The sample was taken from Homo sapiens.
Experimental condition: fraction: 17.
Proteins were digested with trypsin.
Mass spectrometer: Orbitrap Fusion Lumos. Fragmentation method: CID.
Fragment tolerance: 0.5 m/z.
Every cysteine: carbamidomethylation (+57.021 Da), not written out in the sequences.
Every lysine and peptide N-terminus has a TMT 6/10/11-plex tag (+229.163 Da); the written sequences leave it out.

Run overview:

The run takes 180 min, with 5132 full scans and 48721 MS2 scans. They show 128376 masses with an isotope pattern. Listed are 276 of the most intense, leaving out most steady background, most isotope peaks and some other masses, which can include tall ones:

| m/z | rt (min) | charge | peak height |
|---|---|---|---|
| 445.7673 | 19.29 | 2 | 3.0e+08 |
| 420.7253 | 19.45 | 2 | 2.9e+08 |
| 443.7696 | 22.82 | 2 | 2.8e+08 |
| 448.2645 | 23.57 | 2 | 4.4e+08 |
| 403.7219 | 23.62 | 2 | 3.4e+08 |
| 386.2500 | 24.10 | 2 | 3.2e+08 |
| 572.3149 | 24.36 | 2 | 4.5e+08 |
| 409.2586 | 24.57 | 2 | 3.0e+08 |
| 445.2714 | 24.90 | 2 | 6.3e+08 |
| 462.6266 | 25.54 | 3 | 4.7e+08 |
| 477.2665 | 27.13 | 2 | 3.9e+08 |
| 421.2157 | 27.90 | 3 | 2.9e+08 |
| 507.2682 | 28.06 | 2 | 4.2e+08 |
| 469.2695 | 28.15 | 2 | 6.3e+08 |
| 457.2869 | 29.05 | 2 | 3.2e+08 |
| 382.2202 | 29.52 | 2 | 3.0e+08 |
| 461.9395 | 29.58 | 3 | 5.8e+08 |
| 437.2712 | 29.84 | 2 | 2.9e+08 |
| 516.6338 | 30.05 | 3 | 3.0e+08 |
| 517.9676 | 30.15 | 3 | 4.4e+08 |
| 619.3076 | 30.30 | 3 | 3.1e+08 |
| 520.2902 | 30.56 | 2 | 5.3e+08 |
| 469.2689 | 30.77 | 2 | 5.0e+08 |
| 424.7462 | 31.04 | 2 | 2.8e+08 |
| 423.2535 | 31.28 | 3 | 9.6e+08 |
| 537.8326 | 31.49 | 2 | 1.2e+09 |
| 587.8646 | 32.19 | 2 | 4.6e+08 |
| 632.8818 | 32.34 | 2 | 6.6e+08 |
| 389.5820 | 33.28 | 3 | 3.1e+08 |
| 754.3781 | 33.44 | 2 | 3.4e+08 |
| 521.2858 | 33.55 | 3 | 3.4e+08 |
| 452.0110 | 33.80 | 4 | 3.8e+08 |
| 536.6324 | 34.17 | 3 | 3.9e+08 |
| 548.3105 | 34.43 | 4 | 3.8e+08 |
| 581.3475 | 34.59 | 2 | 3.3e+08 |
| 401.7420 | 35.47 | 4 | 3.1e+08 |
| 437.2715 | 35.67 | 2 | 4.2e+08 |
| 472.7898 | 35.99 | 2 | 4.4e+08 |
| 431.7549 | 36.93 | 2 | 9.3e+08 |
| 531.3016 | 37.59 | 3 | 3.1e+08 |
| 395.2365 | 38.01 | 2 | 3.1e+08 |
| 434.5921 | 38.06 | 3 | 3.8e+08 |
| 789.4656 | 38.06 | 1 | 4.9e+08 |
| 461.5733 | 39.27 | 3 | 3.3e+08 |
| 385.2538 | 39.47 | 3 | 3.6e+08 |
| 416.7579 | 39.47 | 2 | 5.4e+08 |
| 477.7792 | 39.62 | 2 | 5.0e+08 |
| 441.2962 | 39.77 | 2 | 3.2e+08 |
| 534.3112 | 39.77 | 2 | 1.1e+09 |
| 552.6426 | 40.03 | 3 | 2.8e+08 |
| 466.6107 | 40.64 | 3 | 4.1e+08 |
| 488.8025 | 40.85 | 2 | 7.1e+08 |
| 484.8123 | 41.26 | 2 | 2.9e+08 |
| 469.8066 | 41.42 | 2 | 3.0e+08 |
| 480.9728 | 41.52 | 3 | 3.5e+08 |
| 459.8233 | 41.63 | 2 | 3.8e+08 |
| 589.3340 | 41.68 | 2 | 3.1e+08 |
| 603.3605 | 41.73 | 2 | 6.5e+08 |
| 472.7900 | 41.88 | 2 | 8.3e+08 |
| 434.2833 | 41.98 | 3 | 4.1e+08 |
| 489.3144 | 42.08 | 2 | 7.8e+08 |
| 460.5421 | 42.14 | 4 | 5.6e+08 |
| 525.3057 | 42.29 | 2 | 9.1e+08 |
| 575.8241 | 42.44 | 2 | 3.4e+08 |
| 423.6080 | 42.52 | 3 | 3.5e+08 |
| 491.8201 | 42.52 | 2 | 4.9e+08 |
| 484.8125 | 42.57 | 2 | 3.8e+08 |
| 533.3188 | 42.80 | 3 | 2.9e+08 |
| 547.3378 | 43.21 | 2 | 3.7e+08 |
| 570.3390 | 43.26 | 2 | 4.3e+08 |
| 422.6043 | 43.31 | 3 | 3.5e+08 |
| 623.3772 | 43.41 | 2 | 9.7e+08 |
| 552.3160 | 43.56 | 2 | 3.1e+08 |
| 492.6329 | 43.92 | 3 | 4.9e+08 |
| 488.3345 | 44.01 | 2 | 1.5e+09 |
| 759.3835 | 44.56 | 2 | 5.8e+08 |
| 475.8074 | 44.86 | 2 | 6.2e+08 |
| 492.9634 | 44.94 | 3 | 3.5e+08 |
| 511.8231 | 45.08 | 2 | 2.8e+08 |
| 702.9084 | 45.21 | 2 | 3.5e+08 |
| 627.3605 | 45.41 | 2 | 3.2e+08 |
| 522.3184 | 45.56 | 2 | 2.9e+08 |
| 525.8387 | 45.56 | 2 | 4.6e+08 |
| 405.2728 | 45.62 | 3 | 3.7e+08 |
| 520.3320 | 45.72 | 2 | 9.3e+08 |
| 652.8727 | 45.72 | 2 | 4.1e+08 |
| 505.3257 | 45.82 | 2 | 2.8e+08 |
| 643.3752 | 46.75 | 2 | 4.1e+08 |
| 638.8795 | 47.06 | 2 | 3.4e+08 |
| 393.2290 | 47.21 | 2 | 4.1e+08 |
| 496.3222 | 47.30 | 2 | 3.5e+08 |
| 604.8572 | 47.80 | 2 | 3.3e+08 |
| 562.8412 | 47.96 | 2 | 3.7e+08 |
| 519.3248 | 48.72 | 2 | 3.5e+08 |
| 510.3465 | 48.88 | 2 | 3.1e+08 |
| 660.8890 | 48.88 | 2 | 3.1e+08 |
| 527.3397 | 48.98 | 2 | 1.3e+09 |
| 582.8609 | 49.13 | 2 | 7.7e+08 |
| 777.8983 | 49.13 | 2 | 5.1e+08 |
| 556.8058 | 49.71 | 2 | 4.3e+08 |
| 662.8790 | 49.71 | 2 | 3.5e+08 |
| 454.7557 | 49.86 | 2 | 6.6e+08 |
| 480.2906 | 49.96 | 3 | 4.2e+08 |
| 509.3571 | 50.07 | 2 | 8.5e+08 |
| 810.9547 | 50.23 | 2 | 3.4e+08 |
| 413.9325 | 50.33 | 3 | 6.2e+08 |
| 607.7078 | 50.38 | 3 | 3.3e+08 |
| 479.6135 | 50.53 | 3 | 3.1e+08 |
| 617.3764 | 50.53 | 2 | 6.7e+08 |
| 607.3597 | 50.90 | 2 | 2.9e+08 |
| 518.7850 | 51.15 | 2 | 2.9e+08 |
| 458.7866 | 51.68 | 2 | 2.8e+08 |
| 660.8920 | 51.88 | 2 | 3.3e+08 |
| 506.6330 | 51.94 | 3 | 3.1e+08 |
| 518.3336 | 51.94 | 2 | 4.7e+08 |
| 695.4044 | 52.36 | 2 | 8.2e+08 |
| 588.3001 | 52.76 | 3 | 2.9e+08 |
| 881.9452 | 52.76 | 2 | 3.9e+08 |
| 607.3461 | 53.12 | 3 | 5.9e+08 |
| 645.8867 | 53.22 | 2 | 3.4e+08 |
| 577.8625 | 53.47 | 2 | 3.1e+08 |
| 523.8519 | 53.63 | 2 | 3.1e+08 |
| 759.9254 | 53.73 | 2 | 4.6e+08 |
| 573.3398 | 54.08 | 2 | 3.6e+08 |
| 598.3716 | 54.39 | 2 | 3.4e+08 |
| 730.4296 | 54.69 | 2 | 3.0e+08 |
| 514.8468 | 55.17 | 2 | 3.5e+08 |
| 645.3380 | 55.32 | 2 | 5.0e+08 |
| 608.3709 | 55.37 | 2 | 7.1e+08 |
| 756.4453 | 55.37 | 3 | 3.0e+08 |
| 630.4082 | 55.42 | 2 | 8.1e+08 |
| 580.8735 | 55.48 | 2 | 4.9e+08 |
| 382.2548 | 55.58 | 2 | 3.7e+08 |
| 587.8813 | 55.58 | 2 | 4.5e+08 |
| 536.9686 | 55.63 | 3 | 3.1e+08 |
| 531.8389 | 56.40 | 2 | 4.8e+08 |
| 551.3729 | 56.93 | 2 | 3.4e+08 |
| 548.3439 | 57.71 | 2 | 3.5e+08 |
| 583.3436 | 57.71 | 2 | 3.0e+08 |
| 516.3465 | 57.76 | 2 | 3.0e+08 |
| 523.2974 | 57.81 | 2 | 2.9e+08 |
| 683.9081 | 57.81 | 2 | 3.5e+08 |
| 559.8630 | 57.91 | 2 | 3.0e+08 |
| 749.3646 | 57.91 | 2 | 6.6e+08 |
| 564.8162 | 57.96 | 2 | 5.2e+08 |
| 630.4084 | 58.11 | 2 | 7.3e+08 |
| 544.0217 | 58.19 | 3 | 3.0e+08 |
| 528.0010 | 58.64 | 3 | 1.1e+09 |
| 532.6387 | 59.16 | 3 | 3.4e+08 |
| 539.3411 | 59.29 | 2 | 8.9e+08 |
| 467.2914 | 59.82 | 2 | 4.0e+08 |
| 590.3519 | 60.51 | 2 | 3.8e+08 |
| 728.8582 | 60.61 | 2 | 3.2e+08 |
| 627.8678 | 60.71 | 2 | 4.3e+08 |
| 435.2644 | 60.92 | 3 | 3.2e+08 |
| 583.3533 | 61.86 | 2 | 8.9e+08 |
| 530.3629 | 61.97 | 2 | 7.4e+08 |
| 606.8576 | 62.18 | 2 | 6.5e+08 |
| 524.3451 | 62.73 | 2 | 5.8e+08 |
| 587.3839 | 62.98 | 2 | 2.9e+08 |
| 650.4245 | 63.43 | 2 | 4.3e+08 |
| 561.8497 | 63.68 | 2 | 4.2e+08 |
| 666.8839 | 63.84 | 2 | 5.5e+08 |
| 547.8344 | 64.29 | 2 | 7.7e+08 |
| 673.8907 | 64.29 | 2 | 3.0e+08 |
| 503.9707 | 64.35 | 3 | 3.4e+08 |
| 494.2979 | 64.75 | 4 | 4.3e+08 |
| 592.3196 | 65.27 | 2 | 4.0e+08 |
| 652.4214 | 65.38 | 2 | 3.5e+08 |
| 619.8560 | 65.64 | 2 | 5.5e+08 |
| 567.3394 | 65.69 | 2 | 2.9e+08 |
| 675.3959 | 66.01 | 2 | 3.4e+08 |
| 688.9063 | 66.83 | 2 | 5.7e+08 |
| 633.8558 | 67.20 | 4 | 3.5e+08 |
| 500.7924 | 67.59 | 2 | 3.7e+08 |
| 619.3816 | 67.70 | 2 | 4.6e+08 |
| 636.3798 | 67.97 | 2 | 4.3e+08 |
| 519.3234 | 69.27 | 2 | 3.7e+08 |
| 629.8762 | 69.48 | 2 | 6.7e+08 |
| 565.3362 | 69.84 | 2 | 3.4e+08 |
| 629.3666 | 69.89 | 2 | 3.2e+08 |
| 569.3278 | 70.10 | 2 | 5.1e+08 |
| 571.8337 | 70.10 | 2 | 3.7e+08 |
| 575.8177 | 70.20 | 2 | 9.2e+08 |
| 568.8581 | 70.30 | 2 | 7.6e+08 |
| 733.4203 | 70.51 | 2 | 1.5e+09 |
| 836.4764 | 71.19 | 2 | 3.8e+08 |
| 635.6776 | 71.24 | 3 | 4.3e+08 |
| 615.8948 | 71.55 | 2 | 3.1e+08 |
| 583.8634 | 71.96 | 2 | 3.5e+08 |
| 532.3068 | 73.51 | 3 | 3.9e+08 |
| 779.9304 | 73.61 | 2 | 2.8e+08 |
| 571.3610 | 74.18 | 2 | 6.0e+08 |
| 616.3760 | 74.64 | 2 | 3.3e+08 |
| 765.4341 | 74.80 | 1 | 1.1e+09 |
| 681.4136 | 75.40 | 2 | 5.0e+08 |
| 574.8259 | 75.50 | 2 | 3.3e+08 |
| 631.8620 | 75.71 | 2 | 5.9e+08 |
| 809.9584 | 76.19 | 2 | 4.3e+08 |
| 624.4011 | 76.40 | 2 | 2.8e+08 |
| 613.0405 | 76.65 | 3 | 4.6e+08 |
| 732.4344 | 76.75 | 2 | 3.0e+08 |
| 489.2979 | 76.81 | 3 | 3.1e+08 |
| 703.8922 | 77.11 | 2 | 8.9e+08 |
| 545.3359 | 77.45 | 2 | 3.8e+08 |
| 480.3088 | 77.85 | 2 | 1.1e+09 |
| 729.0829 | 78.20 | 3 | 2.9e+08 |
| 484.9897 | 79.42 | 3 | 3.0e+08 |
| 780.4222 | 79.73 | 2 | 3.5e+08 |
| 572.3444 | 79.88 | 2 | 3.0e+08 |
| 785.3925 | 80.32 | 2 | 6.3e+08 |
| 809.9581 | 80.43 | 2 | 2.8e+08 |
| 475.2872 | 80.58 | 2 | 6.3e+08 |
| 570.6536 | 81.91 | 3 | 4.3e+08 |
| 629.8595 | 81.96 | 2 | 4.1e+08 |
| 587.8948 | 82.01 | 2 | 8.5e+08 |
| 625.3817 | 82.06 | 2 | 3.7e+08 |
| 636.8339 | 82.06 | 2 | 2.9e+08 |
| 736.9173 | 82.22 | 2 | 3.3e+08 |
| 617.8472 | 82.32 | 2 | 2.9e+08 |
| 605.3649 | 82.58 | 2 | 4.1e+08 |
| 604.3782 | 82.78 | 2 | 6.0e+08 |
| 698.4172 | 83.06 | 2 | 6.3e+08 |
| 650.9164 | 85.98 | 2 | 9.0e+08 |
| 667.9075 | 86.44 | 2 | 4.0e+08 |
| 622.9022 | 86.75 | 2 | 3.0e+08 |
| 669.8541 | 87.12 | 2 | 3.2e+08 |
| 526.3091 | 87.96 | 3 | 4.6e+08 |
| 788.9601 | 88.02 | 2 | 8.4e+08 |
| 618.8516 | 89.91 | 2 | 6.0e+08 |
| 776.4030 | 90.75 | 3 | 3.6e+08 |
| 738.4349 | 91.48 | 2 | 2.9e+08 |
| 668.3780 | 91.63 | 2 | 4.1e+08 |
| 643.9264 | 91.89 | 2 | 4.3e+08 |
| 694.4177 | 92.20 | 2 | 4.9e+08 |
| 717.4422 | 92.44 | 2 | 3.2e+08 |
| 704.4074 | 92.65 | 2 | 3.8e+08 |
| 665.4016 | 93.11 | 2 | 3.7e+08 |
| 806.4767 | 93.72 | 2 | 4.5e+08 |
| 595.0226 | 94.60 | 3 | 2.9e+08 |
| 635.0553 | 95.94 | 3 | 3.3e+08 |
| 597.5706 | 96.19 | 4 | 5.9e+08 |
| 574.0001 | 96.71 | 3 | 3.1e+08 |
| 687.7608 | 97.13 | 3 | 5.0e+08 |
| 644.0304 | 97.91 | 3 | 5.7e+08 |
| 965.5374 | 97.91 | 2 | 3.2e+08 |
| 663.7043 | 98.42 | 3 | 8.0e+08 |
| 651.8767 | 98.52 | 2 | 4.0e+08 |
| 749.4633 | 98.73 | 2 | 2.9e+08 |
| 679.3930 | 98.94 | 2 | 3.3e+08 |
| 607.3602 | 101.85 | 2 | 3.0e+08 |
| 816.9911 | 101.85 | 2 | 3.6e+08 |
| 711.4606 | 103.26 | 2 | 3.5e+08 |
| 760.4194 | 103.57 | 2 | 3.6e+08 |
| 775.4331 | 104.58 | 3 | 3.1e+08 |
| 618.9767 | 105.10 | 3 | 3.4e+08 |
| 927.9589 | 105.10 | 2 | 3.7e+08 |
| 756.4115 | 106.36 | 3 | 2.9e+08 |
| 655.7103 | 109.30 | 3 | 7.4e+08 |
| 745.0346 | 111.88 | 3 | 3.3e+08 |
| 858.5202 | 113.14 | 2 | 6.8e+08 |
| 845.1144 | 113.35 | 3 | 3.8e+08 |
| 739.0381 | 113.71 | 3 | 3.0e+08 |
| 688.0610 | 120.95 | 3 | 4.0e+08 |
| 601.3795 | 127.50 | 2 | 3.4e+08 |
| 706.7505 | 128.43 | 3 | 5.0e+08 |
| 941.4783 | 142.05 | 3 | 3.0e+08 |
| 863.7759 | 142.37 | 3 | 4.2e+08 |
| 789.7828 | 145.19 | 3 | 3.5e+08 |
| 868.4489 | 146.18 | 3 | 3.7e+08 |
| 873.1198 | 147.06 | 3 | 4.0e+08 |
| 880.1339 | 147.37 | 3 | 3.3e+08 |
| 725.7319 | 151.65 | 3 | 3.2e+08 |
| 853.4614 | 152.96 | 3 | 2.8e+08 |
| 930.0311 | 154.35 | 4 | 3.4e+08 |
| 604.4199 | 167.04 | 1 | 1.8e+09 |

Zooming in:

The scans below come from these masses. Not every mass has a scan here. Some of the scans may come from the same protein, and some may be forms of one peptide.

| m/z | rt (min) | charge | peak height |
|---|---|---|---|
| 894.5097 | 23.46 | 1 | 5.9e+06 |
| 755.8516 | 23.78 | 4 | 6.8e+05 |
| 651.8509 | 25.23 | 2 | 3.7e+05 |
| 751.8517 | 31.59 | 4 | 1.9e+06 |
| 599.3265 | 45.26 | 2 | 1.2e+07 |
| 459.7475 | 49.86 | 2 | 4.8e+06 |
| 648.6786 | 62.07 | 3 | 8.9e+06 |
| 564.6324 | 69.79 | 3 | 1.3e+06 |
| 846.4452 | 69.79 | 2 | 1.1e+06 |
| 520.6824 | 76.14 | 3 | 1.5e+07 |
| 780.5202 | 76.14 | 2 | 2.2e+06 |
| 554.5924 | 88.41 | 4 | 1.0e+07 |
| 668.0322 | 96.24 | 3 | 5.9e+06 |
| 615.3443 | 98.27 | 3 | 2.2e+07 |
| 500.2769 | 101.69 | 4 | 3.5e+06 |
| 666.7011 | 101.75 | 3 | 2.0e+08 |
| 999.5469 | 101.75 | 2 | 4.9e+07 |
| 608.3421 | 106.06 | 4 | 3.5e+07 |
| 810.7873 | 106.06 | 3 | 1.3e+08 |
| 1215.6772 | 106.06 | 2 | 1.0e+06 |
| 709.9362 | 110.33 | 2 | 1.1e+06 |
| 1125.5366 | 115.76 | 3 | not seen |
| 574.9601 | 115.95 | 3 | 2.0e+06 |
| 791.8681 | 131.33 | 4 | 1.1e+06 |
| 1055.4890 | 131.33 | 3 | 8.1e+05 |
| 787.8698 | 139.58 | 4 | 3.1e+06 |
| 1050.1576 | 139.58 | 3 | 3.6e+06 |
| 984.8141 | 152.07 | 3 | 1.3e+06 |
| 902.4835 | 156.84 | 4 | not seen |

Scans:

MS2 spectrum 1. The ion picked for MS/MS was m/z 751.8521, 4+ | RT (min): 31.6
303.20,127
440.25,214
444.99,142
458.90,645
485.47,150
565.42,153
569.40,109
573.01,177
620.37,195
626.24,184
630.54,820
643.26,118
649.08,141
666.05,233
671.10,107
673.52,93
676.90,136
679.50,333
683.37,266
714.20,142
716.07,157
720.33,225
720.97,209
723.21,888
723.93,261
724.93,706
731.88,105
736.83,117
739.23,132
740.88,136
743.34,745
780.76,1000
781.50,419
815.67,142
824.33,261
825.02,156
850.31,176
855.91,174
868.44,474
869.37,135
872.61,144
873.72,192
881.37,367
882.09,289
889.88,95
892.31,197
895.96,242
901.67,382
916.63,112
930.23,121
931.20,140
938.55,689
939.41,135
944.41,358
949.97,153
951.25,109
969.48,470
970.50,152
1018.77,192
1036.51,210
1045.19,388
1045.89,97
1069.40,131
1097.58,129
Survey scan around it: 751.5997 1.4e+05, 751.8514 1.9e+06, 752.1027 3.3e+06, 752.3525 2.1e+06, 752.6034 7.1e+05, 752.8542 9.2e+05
Call: VKTEPMDADDSNNCTGQNEHQR, 99%
From: Mediator of RNA polymerase II transcription subunit 7 (MED7, O43513)
Matched peaks: 780.76: y13(2+) or b10(2+), 723.21: y12(2+), 630.54: b7(2+), 938.55: b13(2+), 458.90: b4(2+), 868.44: y7, 969.48: y8, 1045.19: y18(2+), 901.67: b20(3+), 881.37: b12(2+), 944.41: b21(3+), 679.50: y11(2+), 683.37: y5, 824.33: b11(2+), 666.05: b8(2+), 440.25: y3, 873.72: y15(2+), 1018.77: b14(2+), 573.01: b6(2+), 565.42: y9(2+), 970.50: y8 13C, 485.47: y8(2+), 931.20: y16(2+), 869.37: y7 13C, 1069.40: b15(2+), 1097.58: b16(2+), 303.20: y2, 916.63: b4, 569.40: y4

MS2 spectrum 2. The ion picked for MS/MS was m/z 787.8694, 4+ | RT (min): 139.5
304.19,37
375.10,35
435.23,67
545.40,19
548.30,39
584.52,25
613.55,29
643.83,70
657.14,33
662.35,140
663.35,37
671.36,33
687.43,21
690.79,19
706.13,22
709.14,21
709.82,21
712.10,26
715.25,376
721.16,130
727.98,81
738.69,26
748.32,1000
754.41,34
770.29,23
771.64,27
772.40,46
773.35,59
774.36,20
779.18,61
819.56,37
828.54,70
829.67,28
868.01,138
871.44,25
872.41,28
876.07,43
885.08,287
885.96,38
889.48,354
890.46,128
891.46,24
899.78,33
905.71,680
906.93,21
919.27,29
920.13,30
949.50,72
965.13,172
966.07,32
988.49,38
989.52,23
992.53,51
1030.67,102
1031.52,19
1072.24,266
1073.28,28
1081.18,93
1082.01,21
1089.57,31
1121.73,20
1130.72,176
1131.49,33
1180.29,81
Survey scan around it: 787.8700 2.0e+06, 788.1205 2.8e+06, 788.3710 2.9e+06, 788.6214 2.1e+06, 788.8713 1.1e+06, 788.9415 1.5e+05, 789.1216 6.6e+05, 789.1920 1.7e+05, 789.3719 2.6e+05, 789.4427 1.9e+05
Call: MGFCTDREDINSLCMTVVQNLMER, 99%
From: Hydroxymethylglutaryl-CoA synthase, cytoplasmic (HMGCS1, Q01581)
Matched peaks: 889.48: y7, 885.08: b13(2+), 1072.24: b16-H2O(2+), 1130.72: b17(2+), 965.13: b14(2+), 662.35: y5, 890.46: y7 13C, 1030.67: b15(2+), 1081.18: b16(2+), 727.98: b10(2+), 1180.29: b18(2+), 828.54: b12(2+), 435.23: y3, 773.35: y6-NH3, 772.40: y6-H2O, 548.30: y4, 988.49: y8, 304.19: y2, 663.35: y5 13C, 1089.57: y9, 872.41: y7-NH3, 871.44: y7-H2O, 989.52: y8 13C, 774.36: y6-NH3 13C

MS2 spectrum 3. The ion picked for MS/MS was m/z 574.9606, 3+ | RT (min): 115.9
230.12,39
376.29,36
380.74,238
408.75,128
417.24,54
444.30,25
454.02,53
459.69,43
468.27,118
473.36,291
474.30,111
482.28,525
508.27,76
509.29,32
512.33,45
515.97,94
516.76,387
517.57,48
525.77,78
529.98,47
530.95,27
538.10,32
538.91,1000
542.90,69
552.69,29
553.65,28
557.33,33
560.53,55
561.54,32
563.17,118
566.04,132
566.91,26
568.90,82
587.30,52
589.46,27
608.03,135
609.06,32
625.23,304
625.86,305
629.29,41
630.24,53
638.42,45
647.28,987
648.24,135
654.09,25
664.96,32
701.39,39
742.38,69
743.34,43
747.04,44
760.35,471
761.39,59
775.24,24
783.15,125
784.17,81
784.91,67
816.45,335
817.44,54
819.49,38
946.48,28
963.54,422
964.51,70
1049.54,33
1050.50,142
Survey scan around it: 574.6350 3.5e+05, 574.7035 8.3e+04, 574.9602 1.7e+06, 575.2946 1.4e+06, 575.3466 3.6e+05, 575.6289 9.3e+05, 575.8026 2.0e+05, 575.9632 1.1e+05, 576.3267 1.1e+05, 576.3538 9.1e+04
Call: MLLNDFLN(+0.98)DQNR, 55% or MLLNDFLNDQN(+0.98)R, 20% or MLLNDFLNDQ(+0.98)NR, 10%
Positional isomers that this scan does not fully resolve.
From: Hydroxymethylglutaryl-CoA synthase, cytoplasmic (HMGCS1, Q01581)
Matched peaks (top candidate): 538.91: b7(2+), 647.28: y5, 482.28: b6(2+), 760.35: y6, 963.54: b6, 816.45: b5, 625.23: y10(2+), 473.36: b6-H2O(2+), 380.74: y6(2+), 648.24: y5 13C, 408.75: b5(2+), 568.90: y9(2+), 964.51: b6 13C, 742.38: y6-H2O, 761.39: y6 13C, 417.24: y3, 817.44: b5 13C, 630.24: y5-NH3, 629.29: y5-H2O, 701.39: b4, 946.48: b6-NH3

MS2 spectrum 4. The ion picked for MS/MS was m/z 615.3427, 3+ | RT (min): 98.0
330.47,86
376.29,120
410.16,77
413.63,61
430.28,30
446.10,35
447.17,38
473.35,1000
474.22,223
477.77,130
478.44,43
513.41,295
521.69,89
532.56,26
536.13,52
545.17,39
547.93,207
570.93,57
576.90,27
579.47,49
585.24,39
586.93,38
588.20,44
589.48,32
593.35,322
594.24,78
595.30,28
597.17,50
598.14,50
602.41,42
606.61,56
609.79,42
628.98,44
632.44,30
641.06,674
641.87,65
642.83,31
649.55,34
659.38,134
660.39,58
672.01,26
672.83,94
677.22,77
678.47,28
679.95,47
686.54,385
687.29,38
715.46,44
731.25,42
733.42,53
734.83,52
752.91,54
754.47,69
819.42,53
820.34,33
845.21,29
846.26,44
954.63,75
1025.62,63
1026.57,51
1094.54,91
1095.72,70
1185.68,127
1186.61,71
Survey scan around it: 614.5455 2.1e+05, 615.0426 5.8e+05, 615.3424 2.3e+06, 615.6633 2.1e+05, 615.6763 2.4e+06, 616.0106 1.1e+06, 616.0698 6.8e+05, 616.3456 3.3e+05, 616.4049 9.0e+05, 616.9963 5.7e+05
Call: SLPLNAEACWPK, 99%
From: Hydroxymethylglutaryl-CoA synthase, cytoplasmic (HMGCS1, Q01581)
Matched peaks: 473.35: y2, 686.54: b10(2+), 593.35: b9(2+), 513.41: b8(2+), 474.22: y2 13C, 659.38: y3, 477.77: b7(2+), 1185.68: b9, 376.29: y1, 330.47: y3(2+), 954.63: b7, 754.47: b5, 1025.62: b8, 660.39: y3 13C, 819.42: y4, 1026.57: b8 13C, 820.34: y4 13C, 430.28: b2

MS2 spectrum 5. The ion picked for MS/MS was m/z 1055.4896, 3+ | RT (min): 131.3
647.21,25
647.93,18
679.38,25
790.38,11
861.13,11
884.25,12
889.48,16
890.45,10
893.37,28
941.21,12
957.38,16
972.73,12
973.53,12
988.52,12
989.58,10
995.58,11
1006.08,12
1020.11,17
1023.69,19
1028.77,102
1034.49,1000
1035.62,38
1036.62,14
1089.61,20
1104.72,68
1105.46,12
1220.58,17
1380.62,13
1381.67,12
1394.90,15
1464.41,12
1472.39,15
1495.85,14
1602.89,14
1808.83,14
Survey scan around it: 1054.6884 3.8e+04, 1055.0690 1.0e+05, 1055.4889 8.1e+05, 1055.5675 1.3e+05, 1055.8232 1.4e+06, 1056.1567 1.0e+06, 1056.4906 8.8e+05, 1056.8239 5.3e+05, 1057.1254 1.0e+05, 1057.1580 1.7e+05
Call: M(+15.99)GFCTDREDINSLCMTVVQNLMER, 90%
From: Hydroxymethylglutaryl-CoA synthase, cytoplasmic (HMGCS1, Q01581)
Matched peaks: 1104.72: y18(2+), 893.37: b13(2+), 679.38: b9(2+)

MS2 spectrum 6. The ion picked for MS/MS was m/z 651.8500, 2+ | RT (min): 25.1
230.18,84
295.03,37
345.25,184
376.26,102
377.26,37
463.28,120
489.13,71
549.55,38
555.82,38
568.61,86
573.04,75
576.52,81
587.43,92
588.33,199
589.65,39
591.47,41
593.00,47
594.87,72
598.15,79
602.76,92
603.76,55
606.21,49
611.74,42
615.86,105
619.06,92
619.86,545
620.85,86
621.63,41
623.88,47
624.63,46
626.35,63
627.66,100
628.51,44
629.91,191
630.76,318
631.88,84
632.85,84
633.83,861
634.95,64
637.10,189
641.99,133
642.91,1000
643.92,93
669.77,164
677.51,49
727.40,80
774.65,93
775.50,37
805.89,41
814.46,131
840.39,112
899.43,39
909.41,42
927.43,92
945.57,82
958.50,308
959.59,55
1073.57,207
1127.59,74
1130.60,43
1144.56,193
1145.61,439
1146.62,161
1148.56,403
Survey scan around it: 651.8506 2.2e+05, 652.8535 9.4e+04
Call: DGSSTYSK, 99%
From: Protein THEMIS2 (THEMIS2, Q5TEJ8)
Matched peaks: 642.91: precursor-H2O(2+), 958.50: y7, 345.25: b1, 814.46: y5, 463.28: y2, 840.39: b6, 376.26: y1, 927.43: b7, 727.40: y4, 489.13: b3, 626.35: y3, 959.59: y7 13C, 909.41: b7-H2O, 899.43: a7, 377.26: y1 13C

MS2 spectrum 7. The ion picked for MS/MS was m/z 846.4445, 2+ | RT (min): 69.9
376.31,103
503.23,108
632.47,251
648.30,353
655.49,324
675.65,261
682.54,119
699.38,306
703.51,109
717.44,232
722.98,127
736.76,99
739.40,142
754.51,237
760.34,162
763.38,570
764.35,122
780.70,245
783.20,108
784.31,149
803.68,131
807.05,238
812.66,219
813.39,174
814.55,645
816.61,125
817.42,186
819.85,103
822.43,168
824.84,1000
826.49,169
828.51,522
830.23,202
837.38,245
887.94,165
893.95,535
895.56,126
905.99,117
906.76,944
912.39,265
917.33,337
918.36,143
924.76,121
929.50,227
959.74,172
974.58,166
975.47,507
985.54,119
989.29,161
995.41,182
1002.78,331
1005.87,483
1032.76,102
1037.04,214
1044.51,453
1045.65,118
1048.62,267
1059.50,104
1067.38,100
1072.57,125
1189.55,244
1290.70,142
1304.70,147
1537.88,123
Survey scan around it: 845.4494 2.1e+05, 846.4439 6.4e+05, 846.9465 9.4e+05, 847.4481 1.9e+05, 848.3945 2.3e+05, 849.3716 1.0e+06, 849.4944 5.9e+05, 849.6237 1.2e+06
Call: TATTLPDDMITQR, 99%
From: DnaJ homolog subfamily C member 1 (DNAJC1, Q96KC8)
Matched peaks: 814.55: b6, 763.38: y6, 975.47: y8, 1044.51: b8, 648.30: y5, 699.38: b5-H2O, 837.38: precursor-H2O(2+), 1189.55: y10, 717.44: b5, 929.50: b7, 1290.70: y11, 764.35: y6 13C, 1045.65: b8 13C, 503.23: b3

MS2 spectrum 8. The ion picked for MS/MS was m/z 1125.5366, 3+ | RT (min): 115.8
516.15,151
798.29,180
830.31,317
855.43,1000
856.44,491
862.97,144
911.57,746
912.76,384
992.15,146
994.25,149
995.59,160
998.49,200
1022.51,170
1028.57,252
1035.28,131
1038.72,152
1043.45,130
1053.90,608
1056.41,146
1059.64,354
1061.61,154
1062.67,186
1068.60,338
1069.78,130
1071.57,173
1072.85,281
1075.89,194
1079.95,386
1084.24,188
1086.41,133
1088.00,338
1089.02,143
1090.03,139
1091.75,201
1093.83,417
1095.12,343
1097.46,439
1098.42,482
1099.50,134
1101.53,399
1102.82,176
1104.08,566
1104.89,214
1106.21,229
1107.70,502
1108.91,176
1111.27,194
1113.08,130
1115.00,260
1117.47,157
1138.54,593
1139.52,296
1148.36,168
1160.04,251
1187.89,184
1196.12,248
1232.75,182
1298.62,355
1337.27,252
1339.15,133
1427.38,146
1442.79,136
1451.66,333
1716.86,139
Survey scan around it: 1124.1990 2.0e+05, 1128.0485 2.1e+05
Call: EDPNLISVNNFEDCSLCPSVPIEHGFR, 90%
From: Protein TASOR (TASOR, Q9UK61)
Matched peaks: 855.43: y7, 911.57: b6, 1138.54: y10, 856.44: y7 13C, 1097.46: b8, 912.76: b6 13C, 1298.62: y11, 1451.66: y25(2+), 830.31: y14(2+), 998.49: b7, 1232.75: y21(2+), 798.29: b5, 516.15: y4, 1716.86: b13

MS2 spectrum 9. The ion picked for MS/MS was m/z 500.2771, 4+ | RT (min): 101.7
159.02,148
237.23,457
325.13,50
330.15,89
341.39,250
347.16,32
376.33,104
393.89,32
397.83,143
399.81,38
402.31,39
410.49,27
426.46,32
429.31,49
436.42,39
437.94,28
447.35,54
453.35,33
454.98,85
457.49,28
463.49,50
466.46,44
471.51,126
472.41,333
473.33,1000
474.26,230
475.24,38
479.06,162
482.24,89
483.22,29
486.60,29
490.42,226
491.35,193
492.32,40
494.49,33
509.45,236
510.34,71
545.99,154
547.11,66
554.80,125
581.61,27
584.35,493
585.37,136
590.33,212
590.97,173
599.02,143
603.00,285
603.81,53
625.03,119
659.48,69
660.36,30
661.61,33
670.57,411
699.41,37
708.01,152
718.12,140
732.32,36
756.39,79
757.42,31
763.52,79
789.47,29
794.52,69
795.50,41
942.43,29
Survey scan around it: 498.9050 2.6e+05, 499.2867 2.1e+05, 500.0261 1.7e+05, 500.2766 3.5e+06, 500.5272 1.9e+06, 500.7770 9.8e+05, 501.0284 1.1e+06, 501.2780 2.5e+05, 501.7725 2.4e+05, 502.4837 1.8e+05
Against scan 4, the neutral mass is about 154.07 Da heavier. The peaks in common include that scan's y1, y2 and y3(2+). Shifted by that mass, divided by the ion's charge: scan 4's b2 to 584.35 (b4 here), b7(2+) to 554.80 (b9(2+) here), b8(2+) to 590.33 (b10(2+) here), b9(2+) to 670.57 (b11(2+) here), b10(2+) to 763.52 (b12(2+) here).
Call: PGSLPLNAEACWPK, 99%
From: Hydroxymethylglutaryl-CoA synthase, cytoplasmic (HMGCS1, Q01581)
Matched peaks: 473.33: y2, 584.35: b4, 237.23: y2(2+), 670.57: b11(2+), 603.00: y8(2+), 341.39: b5(2+), 474.26: y2 13C, 490.42: b8(2+), 590.33: b10(2+), 545.99: y7(2+) or b9-H2O(2+), 708.01: y10(2+), 159.02: W immonium, 397.83: b6(2+), 585.37: b4 13C, 471.51: b3, 554.80: b9(2+), 376.33: y1, 330.15: y3(2+), 454.98: b7(2+), 763.52: b12(2+), 794.52: b6, 795.50: b6 13C, 453.35: b3-H2O

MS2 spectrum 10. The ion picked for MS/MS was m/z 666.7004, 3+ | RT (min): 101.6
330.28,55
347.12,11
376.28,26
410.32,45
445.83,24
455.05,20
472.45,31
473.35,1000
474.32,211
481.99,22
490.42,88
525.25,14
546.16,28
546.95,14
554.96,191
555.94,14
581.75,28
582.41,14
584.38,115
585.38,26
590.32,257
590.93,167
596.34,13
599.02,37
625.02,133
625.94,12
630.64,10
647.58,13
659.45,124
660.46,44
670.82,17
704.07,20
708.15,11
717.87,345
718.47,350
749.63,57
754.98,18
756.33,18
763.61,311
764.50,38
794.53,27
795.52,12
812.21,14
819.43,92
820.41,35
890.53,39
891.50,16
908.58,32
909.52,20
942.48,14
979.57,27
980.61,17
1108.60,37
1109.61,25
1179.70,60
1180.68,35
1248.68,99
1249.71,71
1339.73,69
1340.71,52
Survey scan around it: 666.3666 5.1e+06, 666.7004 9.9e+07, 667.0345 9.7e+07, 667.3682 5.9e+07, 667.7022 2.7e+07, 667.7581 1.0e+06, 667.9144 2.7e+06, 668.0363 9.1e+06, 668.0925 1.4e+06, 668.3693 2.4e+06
The same neutral mass as scan 9, at another charge and at about the same time. The peaks in common include that scan's b6, b8(2+), b9(2+), b10(2+), b12(2+), y1, y2 and y3(2+).
Call: PGSLPLNAEACWPK, 99%
From: Hydroxymethylglutaryl-CoA synthase, cytoplasmic (HMGCS1, Q01581)
Matched peaks: 473.35: y2, 763.61: b12(2+), 590.32: b10(2+), 474.32: y2 13C, 554.96: b9(2+), 659.45: y3, 584.38: b4, 819.43: y4, 490.42: b8(2+), 1339.73: b11, 1179.70: b10, 330.28: y3(2+), 1340.71: b11 13C, 410.32: y4(2+), 660.46: y3 13C, 890.53: y5, 1108.60: b9, 1180.68: b10 13C, 820.41: y4 13C, 908.58: b7, 979.57: b8, 794.53: b6, 585.38: b4 13C, 376.28: y1, 1109.61: b9 13C, 909.52: b7 13C, 980.61: b8 13C, 795.52: b6 13C

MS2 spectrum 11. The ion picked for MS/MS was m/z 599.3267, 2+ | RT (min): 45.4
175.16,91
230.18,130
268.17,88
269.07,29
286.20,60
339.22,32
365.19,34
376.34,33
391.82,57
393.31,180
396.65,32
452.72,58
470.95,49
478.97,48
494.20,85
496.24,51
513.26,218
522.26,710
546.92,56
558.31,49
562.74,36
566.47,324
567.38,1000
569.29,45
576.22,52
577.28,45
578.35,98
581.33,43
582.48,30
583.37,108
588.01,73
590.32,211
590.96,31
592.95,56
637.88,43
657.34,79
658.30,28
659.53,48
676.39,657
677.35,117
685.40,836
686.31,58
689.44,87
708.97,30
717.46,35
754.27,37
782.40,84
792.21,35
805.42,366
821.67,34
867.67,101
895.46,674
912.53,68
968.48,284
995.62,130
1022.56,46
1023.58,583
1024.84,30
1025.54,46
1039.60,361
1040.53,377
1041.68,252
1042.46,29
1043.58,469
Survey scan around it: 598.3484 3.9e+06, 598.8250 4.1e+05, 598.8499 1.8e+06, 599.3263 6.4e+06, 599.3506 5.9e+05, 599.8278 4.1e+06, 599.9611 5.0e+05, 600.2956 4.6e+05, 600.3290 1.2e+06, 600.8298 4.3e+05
Call: YEYPIQR, 99%
From: Dynein axonemal assembly factor 10 (DNAAF10, Q96MX6)
Matched peaks: 685.40: b3, 522.26: b2, 895.46: b5, 676.39: y5, 1023.58: b6, 805.42: y6, 513.26: y4, 590.32: precursor-H2O(2+), 393.31: b1, 995.62: a6, 677.35: y5 13C, 175.16: y1, 494.20: a2, 782.40: b4, 657.34: a3, 286.20: y2-NH3, 686.31: b3 13C, 496.24: y4-NH3, 365.19: a1

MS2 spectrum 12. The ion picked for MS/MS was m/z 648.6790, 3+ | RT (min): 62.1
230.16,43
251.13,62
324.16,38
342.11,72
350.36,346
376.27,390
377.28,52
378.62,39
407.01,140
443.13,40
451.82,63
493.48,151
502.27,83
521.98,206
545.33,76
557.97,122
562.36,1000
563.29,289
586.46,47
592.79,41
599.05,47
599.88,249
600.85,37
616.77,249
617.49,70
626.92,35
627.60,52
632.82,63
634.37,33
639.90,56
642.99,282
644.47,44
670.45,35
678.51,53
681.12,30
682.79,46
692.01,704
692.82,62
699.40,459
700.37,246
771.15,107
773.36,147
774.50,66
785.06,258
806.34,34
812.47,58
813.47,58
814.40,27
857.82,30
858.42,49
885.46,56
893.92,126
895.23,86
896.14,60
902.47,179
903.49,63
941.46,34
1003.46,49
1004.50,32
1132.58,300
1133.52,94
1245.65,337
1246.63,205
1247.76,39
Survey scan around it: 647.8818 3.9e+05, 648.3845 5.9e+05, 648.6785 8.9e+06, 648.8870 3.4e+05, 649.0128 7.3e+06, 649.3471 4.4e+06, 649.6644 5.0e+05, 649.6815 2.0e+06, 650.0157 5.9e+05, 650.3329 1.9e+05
Call: SNNVEETEIHWK, 99%
From: Protein TASOR (TASOR, Q9UK61)
Matched peaks: 562.36: y2, 692.01: b10(2+), 699.40: y3, 376.27: y1, 350.36: y3(2+), 1245.65: b9, 1132.58: b8, 563.29: y2 13C, 642.99: precursor-H2O(3+), 785.06: b11(2+), 521.98: y6(2+), 1246.63: b9 13C, 902.47: b6, 493.48: b7-H2O(2+), 773.36: b5, 407.01: y4(2+), 557.97: b8-H2O(2+), 1133.52: b8 13C, 502.27: b7(2+), 774.50: b5 13C, 903.49: b6 13C, 451.82: b6(2+), 812.47: y4, 885.46: b6-NH3, 377.28: y1 13C, 1003.46: b7, 586.46: y7(2+), 644.47: b4, 941.46: y5, 1004.50: b7 13C

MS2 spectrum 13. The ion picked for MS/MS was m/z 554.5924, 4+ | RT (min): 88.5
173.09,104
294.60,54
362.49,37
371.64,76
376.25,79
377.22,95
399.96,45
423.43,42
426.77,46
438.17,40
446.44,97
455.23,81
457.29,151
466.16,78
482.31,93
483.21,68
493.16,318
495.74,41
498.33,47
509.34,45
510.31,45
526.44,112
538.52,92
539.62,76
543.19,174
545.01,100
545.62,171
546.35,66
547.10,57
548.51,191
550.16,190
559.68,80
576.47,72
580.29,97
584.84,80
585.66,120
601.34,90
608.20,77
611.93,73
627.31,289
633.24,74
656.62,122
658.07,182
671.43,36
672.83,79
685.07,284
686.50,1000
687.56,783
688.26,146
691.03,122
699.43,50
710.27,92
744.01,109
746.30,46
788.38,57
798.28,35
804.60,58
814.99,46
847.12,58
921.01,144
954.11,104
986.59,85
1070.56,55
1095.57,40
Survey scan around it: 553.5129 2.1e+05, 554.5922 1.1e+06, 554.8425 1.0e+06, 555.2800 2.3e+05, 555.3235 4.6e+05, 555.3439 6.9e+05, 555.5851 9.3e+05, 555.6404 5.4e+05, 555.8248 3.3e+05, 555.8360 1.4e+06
Call: unknown

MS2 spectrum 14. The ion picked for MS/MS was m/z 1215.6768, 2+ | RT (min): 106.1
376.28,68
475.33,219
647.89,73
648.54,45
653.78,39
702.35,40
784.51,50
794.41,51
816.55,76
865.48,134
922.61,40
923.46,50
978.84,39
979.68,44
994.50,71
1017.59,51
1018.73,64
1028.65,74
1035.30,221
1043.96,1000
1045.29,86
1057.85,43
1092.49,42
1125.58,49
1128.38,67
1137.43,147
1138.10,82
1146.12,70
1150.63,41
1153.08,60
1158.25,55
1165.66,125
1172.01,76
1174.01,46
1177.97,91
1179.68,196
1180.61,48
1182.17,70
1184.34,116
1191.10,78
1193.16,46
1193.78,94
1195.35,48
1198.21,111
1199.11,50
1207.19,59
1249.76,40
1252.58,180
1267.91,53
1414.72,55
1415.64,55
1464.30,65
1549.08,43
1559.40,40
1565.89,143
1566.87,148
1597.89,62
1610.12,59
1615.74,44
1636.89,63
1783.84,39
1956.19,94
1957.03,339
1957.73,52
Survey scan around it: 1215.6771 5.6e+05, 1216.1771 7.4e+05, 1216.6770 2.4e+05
Call: DKNSIYSGLEAFGDVK, 99%
From: Hydroxymethylglutaryl-CoA synthase, cytoplasmic (HMGCS1, Q01581)
Matched peaks: 1043.96: y15(2+), 475.33: y2, 1179.68: b6, 1566.87: b10 13C, 1565.89: b10, 865.48: y6, 1956.19: b14, 816.55: b3, 994.50: y7, 376.28: y1, 1636.89: b11, 1597.89: y13-NH3, 1415.64: y11 13C, 1414.72: y11, 794.41: y5, 1180.61: b6 13C, 702.35: b2, 1249.76: b7-NH3, 1783.84: b12

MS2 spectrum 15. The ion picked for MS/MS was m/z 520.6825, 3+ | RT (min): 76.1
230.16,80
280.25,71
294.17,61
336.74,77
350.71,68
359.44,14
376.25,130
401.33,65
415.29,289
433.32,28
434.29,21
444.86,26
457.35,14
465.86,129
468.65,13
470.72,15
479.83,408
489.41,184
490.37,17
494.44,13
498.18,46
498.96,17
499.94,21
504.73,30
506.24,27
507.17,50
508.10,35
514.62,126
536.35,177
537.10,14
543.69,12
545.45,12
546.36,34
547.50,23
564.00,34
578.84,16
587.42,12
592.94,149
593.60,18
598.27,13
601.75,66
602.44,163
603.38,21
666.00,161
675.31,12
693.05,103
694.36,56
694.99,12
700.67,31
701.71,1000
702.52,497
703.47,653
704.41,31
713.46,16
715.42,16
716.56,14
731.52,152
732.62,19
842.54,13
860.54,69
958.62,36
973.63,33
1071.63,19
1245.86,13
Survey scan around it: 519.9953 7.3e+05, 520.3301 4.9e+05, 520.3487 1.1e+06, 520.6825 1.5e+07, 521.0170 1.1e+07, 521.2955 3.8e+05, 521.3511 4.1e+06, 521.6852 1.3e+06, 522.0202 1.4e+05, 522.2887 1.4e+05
Call: KIEEILK, 99%
From: Protein TASOR (TASOR, Q9UK61)
Matched peaks: 479.83: b4(2+), 415.29: b3(2+), 489.41: y2, 536.35: b5(2+), 602.44: y3, 731.52: y4, 592.94: b6(2+), 376.25: y1, 514.62: precursor-H2O(3+), 860.54: y5, 350.71: b2(2+), 294.17: b1(2+), 958.62: b4, 973.63: y6, 700.67: b2, 603.38: y3 13C, 732.62: y4 13C, 490.37: y2 13C

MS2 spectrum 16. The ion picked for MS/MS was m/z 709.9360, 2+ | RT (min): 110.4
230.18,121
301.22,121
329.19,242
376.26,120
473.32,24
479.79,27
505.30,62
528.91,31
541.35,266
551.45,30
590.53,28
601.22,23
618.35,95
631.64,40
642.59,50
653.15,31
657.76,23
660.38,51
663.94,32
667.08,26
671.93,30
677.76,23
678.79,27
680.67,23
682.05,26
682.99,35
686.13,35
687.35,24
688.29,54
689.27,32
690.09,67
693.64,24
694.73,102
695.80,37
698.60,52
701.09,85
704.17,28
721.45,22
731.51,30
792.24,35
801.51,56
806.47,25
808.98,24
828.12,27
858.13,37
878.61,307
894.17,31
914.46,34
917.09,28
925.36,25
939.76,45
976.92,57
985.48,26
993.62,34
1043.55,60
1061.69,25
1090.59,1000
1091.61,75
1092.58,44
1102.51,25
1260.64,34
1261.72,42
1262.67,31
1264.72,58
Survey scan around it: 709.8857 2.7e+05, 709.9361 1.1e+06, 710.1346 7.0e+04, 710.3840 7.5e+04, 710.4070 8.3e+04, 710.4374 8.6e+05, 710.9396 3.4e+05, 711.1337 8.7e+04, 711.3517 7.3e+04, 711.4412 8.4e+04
Call: VPDFILEK, 99%
From: Rho GTPase-activating protein 11A (ARHGAP11A, Q6P4F7)
Matched peaks: 1090.59: y7, 878.61: y5, 541.35: b3, 329.19: b1, 301.22: a1, 376.26: y1, 618.35: y3, 701.09: precursor-H2O(2+), 1091.61: y7 13C, 505.30: y2, 1043.55: b7, 801.51: b5, 688.29: b4, 660.38: a4, 914.46: b6, 993.62: y6, 731.51: y4

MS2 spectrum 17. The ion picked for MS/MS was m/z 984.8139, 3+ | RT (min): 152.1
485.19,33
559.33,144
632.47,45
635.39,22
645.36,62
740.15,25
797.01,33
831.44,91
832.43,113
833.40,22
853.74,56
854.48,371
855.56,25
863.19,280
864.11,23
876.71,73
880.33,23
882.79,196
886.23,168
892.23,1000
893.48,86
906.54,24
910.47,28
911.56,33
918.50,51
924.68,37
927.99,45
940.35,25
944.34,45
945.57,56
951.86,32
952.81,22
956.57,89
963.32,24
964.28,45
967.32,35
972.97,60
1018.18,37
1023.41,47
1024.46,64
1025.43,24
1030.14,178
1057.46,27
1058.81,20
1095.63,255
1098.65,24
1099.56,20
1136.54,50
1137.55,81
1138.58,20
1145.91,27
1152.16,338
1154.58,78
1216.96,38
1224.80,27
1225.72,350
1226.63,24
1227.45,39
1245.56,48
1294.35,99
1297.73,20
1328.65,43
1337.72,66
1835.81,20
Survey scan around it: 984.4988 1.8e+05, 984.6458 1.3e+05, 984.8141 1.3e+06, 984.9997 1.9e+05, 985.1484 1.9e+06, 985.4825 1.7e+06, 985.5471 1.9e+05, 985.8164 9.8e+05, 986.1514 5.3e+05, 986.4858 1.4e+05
Call: EGNDKDFTLNDFGFMIFHSPY, 99%
From: Hydroxymethylglutaryl-CoA synthase, cytoplasmic (HMGCS1, Q01581)
Matched peaks: 892.23: b19(3+), 854.48: b11(2+), 1225.72: b17(2+), 1152.16: b16(2+), 863.19: b18(3+), 1095.63: b15(2+), 1030.14: b14(2+), 886.23: b19-H2O(3+), 559.33: b6(2+), 1294.35: b18(2+), 956.57: b13(2+), 1154.58: y17(2+), 645.36: b4, 918.50: y15(2+), 1245.56: y10, 1023.41: y8-H2O, 927.99: b12(2+), 797.01: b10(2+), 485.19: y4-H2O, 1098.65: y9, 1297.73: y20(2+), 1835.81: y15

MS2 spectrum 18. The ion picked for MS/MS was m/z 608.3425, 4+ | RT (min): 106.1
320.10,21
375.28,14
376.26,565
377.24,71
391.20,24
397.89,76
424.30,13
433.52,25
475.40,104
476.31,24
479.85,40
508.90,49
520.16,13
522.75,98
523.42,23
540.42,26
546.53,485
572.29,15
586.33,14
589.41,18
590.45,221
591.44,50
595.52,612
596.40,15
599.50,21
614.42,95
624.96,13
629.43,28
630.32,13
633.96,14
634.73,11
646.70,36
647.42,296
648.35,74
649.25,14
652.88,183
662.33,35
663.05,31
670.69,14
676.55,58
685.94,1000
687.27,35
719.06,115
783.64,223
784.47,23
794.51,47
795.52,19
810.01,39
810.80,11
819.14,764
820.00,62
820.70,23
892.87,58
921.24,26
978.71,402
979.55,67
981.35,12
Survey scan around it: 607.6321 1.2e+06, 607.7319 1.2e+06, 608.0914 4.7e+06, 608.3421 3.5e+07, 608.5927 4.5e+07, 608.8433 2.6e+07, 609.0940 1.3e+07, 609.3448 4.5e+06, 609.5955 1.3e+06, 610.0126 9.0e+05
The same neutral mass as scan 14, at another charge and at about the same time. The peaks in common include that scan's y1, y2 and y5.
Call: DKNSIYSGLEAFGDVK, 99%
From: Hydroxymethylglutaryl-CoA synthase, cytoplasmic (HMGCS1, Q01581)
Matched peaks: 819.14: b11(2+), 376.26: y1, 978.71: b14(2+), 647.42: y4, 783.64: b10(2+), 590.45: y3, 719.06: b9(2+), 475.40: y2, 397.89: y5(2+), 648.35: y4 13C, 377.24: y1 13C, 591.44: y3 13C, 508.90: b5(2+), 794.51: y5, 810.01: b11-H2O(2+), 662.33: b8(2+), 629.43: y4-H2O, 921.24: b13(2+), 476.31: y2 13C, 795.52: y5 13C, 630.32: y4-H2O 13C

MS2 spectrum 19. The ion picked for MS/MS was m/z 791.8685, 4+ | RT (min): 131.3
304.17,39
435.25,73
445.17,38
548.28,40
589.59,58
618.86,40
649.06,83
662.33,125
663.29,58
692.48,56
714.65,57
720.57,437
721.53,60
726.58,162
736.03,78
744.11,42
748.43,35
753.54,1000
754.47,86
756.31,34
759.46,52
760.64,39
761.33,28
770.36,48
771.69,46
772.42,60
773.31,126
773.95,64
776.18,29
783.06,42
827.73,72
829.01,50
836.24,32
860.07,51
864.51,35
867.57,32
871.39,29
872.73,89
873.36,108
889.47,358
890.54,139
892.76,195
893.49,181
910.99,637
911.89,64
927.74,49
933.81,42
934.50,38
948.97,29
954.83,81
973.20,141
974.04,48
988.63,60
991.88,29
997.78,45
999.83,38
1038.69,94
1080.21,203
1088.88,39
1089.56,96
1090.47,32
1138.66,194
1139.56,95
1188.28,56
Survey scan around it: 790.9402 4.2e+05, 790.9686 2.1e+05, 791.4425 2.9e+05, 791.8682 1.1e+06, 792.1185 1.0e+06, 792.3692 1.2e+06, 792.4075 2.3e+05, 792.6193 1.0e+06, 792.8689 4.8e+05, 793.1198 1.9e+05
Against scan 2, the neutral mass is about 16.00 Da heavier. Recurring here: scan 2's y2, y3, y4, y5, y7, y8 and y9. Moved by the same mass, divided by the ion's charge: that scan's b13(2+) to 892.76, b14(2+) to 973.20, b15(2+) to 1038.69, b17(2+) to 1138.66, b18(2+) to 1188.28.
Call: M(+15.99)GFCTDREDINSLCMTVVQNLMER, 95%
From: Hydroxymethylglutaryl-CoA synthase, cytoplasmic (HMGCS1, Q01581)
Matched peaks: 910.99: y22(3+) or b21(3+), 889.47: y7, 1080.21: b16-H2O(2+), 892.76: b13(2+), 1138.66: b17(2+), 973.20: b14(2+), 890.54: y7 13C, 773.31: y6-NH3, 662.33: y5, 1089.56: y9, 1038.69: b15(2+), 435.25: y3, 772.42: y6-H2O, 988.63: y8, 663.29: y5 13C, 1188.28: b18(2+), 548.28: y4, 304.17: y2, 1090.47: y9 13C

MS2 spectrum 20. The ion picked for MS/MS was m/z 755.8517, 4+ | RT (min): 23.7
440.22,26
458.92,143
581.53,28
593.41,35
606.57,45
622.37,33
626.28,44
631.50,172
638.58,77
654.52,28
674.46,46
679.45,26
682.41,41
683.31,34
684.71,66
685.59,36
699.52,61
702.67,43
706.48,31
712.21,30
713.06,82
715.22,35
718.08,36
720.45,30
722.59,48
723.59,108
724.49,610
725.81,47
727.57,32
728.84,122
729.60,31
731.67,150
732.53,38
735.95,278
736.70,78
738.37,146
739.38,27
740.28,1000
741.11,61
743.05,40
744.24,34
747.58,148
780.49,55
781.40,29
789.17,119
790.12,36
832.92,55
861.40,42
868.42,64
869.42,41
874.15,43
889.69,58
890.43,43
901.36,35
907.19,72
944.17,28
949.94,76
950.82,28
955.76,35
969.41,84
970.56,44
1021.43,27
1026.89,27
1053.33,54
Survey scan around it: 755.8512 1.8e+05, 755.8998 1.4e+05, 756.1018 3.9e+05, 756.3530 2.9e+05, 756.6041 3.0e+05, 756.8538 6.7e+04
Relative to scan 1, this peptide measures about 16.00 Da heavier. Shared peaks include scan 1's b4(2+), y3, y7 and y8.
Call: VKTEPM(+15.99)DADDSNNCTGQNEHQR, 99%
From: Mediator of RNA polymerase II transcription subunit 7 (MED7, O43513)
Matched peaks: 731.67: b9(2+), 458.92: b4(2+), 789.17: b10(2+), 969.41: y8, 868.42: y7, 970.56: y8 13C, 869.42: y7 13C, 440.22: y3

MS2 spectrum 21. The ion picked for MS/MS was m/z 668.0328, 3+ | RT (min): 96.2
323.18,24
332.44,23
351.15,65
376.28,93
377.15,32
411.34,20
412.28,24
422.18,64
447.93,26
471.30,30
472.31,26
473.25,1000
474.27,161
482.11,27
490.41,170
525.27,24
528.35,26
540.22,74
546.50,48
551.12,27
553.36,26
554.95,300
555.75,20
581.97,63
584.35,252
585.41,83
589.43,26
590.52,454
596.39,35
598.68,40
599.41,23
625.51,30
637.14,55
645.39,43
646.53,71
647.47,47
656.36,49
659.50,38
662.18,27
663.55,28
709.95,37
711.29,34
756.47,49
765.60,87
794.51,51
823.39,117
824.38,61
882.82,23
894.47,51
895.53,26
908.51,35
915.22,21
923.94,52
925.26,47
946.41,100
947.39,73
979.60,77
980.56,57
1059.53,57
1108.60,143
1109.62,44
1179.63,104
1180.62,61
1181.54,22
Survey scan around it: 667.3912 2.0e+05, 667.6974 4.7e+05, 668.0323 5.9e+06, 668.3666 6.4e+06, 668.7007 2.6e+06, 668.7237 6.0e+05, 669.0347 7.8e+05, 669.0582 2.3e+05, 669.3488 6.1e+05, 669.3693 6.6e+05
Against scan 10, the neutral mass is about 4.00 Da heavier. Shared peaks include scan 10's b8, b8(2+), b9, b9(2+), b10, b10(2+), y1 and y2. Moved by the same mass, divided by the ion's charge: scan 10's b12(2+) to 765.60, y4 to 823.39, y5 to 894.47.
Call: PGSLPLNAEACW(+3.99)PK, 90%
From: Hydroxymethylglutaryl-CoA synthase, cytoplasmic (HMGCS1, Q01581)
Matched peaks: 473.25: y2, 590.52: b10(2+), 554.95: b9(2+), 584.35: b4, 490.41: b8(2+), 474.27: y2 13C, 1108.60: b9, 823.39: y4, 1179.63: b10, 376.28: y1, 765.60: b12(2+), 585.41: b4 13C, 979.60: b8, 824.38: y4 13C, 1180.62: b10 13C, 980.56: b8 13C, 794.51: b6, 894.47: y5, 1109.62: b9 13C, 645.39: y3-H2O, 709.95: y10(2+), 908.51: b7, 377.15: y1 13C, 471.30: b3, 895.53: y5 13C

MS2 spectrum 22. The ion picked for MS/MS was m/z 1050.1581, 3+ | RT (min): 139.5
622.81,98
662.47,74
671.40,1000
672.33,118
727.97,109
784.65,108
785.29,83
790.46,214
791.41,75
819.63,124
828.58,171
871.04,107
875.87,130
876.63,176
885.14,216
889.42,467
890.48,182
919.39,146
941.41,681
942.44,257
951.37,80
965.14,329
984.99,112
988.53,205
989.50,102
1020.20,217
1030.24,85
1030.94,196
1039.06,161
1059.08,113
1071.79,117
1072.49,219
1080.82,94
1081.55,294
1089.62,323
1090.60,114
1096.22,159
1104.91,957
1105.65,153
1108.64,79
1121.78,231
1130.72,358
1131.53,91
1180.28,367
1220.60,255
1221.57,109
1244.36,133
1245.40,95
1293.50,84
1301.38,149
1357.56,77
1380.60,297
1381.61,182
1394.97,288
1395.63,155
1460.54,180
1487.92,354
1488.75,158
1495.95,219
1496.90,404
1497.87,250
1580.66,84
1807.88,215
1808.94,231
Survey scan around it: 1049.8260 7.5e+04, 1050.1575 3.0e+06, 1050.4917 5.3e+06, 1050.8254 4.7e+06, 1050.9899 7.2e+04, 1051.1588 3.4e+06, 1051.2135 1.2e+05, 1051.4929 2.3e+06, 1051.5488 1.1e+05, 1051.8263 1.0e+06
The same neutral mass as scan 2, in a different charge state and at about the same time. Shared peaks include scan 2's b14(2+), b15(2+), b17(2+), b18(2+), y5, y7, y8 and y9.
Call: MGFCTDREDINSLCMTVVQNLMER, 99%
From: Hydroxymethylglutaryl-CoA synthase, cytoplasmic (HMGCS1, Q01581)
Matched peaks: 671.40: b9(2+), 1104.91: y18(2+), 941.41: b6, 889.42: y7, 1180.28: b18(2+), 1130.72: b17(2+), 1487.92: b23(2+), 965.14: b14(2+), 1089.62: y9, 1380.60: y11, 1394.97: y23(2+), 942.44: b6 13C, 1220.60: y10, 1808.94: y15 13C, 885.14: b13(2+), 1807.88: y15, 790.46: y6, 988.53: y8, 1030.94: b15(2+), 1381.61: y11 13C, 890.48: y7 13C, 828.58: b12(2+), 1301.38: b20(2+), 1244.36: b19(2+), 875.87: b13-H2O(2+), 1090.60: y9 13C, 1221.57: y10 13C, 727.97: b10(2+), 989.50: y8 13C, 1580.66: y13, 662.47: y5

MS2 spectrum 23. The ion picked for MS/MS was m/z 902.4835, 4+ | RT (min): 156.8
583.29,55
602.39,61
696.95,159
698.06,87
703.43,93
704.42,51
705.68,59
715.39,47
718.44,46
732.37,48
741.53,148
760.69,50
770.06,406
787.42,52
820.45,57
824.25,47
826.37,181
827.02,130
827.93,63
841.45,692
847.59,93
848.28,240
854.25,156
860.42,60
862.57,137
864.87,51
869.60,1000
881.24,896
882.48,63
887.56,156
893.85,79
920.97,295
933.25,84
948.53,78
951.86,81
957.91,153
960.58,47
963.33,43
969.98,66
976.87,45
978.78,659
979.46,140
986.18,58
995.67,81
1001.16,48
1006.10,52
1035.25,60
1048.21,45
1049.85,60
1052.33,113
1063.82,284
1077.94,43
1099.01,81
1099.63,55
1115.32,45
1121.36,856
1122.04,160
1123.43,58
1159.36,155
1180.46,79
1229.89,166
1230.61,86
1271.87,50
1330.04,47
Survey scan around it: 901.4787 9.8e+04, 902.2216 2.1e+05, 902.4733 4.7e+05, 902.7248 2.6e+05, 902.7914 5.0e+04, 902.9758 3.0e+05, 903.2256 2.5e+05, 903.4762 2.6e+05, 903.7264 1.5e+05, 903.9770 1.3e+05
Call: VAM(+15.99)NVYELSSAAGLPCEIDPALVVALSSQK, 60%
From: Nck-associated protein 1 (NCKAP1, Q9Y2A7), if the peptide is right
Matched peaks: 978.78: y16(2+), 770.06: b13(2+), 920.97: y15-H2O(2+), 1063.82: y18(2+), 741.53: b12(2+), 862.57: y6, 1052.33: b7, 1099.01: y19(2+), 1035.25: y17(2+)

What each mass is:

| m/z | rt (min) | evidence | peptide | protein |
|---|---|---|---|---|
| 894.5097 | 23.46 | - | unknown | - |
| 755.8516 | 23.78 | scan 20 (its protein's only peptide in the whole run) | VKTEPM(+15.99)DADDSNNCTGQNEHQR | MED7 (rests on one peptide) |
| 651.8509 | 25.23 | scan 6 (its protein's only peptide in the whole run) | DGSSTYSK | THEMIS2 (rests on one peptide) |
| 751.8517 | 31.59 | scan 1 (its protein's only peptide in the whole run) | VKTEPMDADDSNNCTGQNEHQR | MED7 (rests on one peptide) |
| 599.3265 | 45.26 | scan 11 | YEYPIQR | DNAAF10 |
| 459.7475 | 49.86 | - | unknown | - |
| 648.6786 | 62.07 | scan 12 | SNNVEETEIHWK | TASOR |
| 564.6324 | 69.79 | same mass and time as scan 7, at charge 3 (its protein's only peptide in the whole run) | TATTLPDDMITQR | DNAJC1 (rests on one peptide) |
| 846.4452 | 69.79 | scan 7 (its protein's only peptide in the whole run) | TATTLPDDMITQR | DNAJC1 (rests on one peptide) |
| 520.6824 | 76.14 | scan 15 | KIEEILK | TASOR |
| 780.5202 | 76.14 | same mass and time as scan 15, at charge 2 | KIEEILK | TASOR |
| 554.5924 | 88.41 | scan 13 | unknown | - |
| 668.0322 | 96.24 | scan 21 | PGSLPLNAEACW(+3.99)PK | HMGCS1 |
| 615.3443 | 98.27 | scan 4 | SLPLNAEACWPK | HMGCS1 |
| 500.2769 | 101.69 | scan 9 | PGSLPLNAEACWPK | HMGCS1 |
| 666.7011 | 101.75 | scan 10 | PGSLPLNAEACWPK | HMGCS1 |
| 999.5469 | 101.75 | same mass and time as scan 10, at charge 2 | PGSLPLNAEACWPK | HMGCS1 |
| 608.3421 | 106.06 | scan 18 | DKNSIYSGLEAFGDVK | HMGCS1 |
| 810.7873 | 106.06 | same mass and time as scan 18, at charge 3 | DKNSIYSGLEAFGDVK | HMGCS1 |
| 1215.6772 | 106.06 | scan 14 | DKNSIYSGLEAFGDVK | HMGCS1 |
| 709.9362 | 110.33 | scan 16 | VPDFILEK | ARHGAP11A |
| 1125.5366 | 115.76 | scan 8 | EDPNLISVNNFEDCSLCPSVPIEHGFR | TASOR |
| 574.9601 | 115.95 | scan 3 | MLLNDFLN(+0.98)DQNR (site uncertain) | HMGCS1 |
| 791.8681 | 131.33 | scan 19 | M(+15.99)GFCTDREDINSLCMTVVQNLMER | HMGCS1 |
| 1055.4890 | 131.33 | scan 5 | M(+15.99)GFCTDREDINSLCMTVVQNLMER | HMGCS1 |
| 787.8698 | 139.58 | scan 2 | MGFCTDREDINSLCMTVVQNLMER | HMGCS1 |
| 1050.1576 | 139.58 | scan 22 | MGFCTDREDINSLCMTVVQNLMER | HMGCS1 |
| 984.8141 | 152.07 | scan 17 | EGNDKDFTLNDFGFMIFHSPY | HMGCS1 |
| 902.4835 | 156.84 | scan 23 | VAM(+15.99)NVYELSSAAGLPCEIDPALVVALSSQK (uncertain) | NCKAP1, if the peptide is right |

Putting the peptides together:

- Scans 2, 3, 4, 5, 9, 10, 14, 17, 18, 19, 21 and 22: 6 peptides of Hydroxymethylglutaryl-CoA synthase, cytoplasmic (HMGCS1, Q01581). These scans cover residues 2-15, 56-79, 247-267 and 278-305 of its 520 residues.
- Scans 8, 12 and 15: 3 peptides of Protein TASOR (TASOR, Q9UK61). These scans cover residues 873-899, 905-916 and 1031-1037 of its 1670 residues.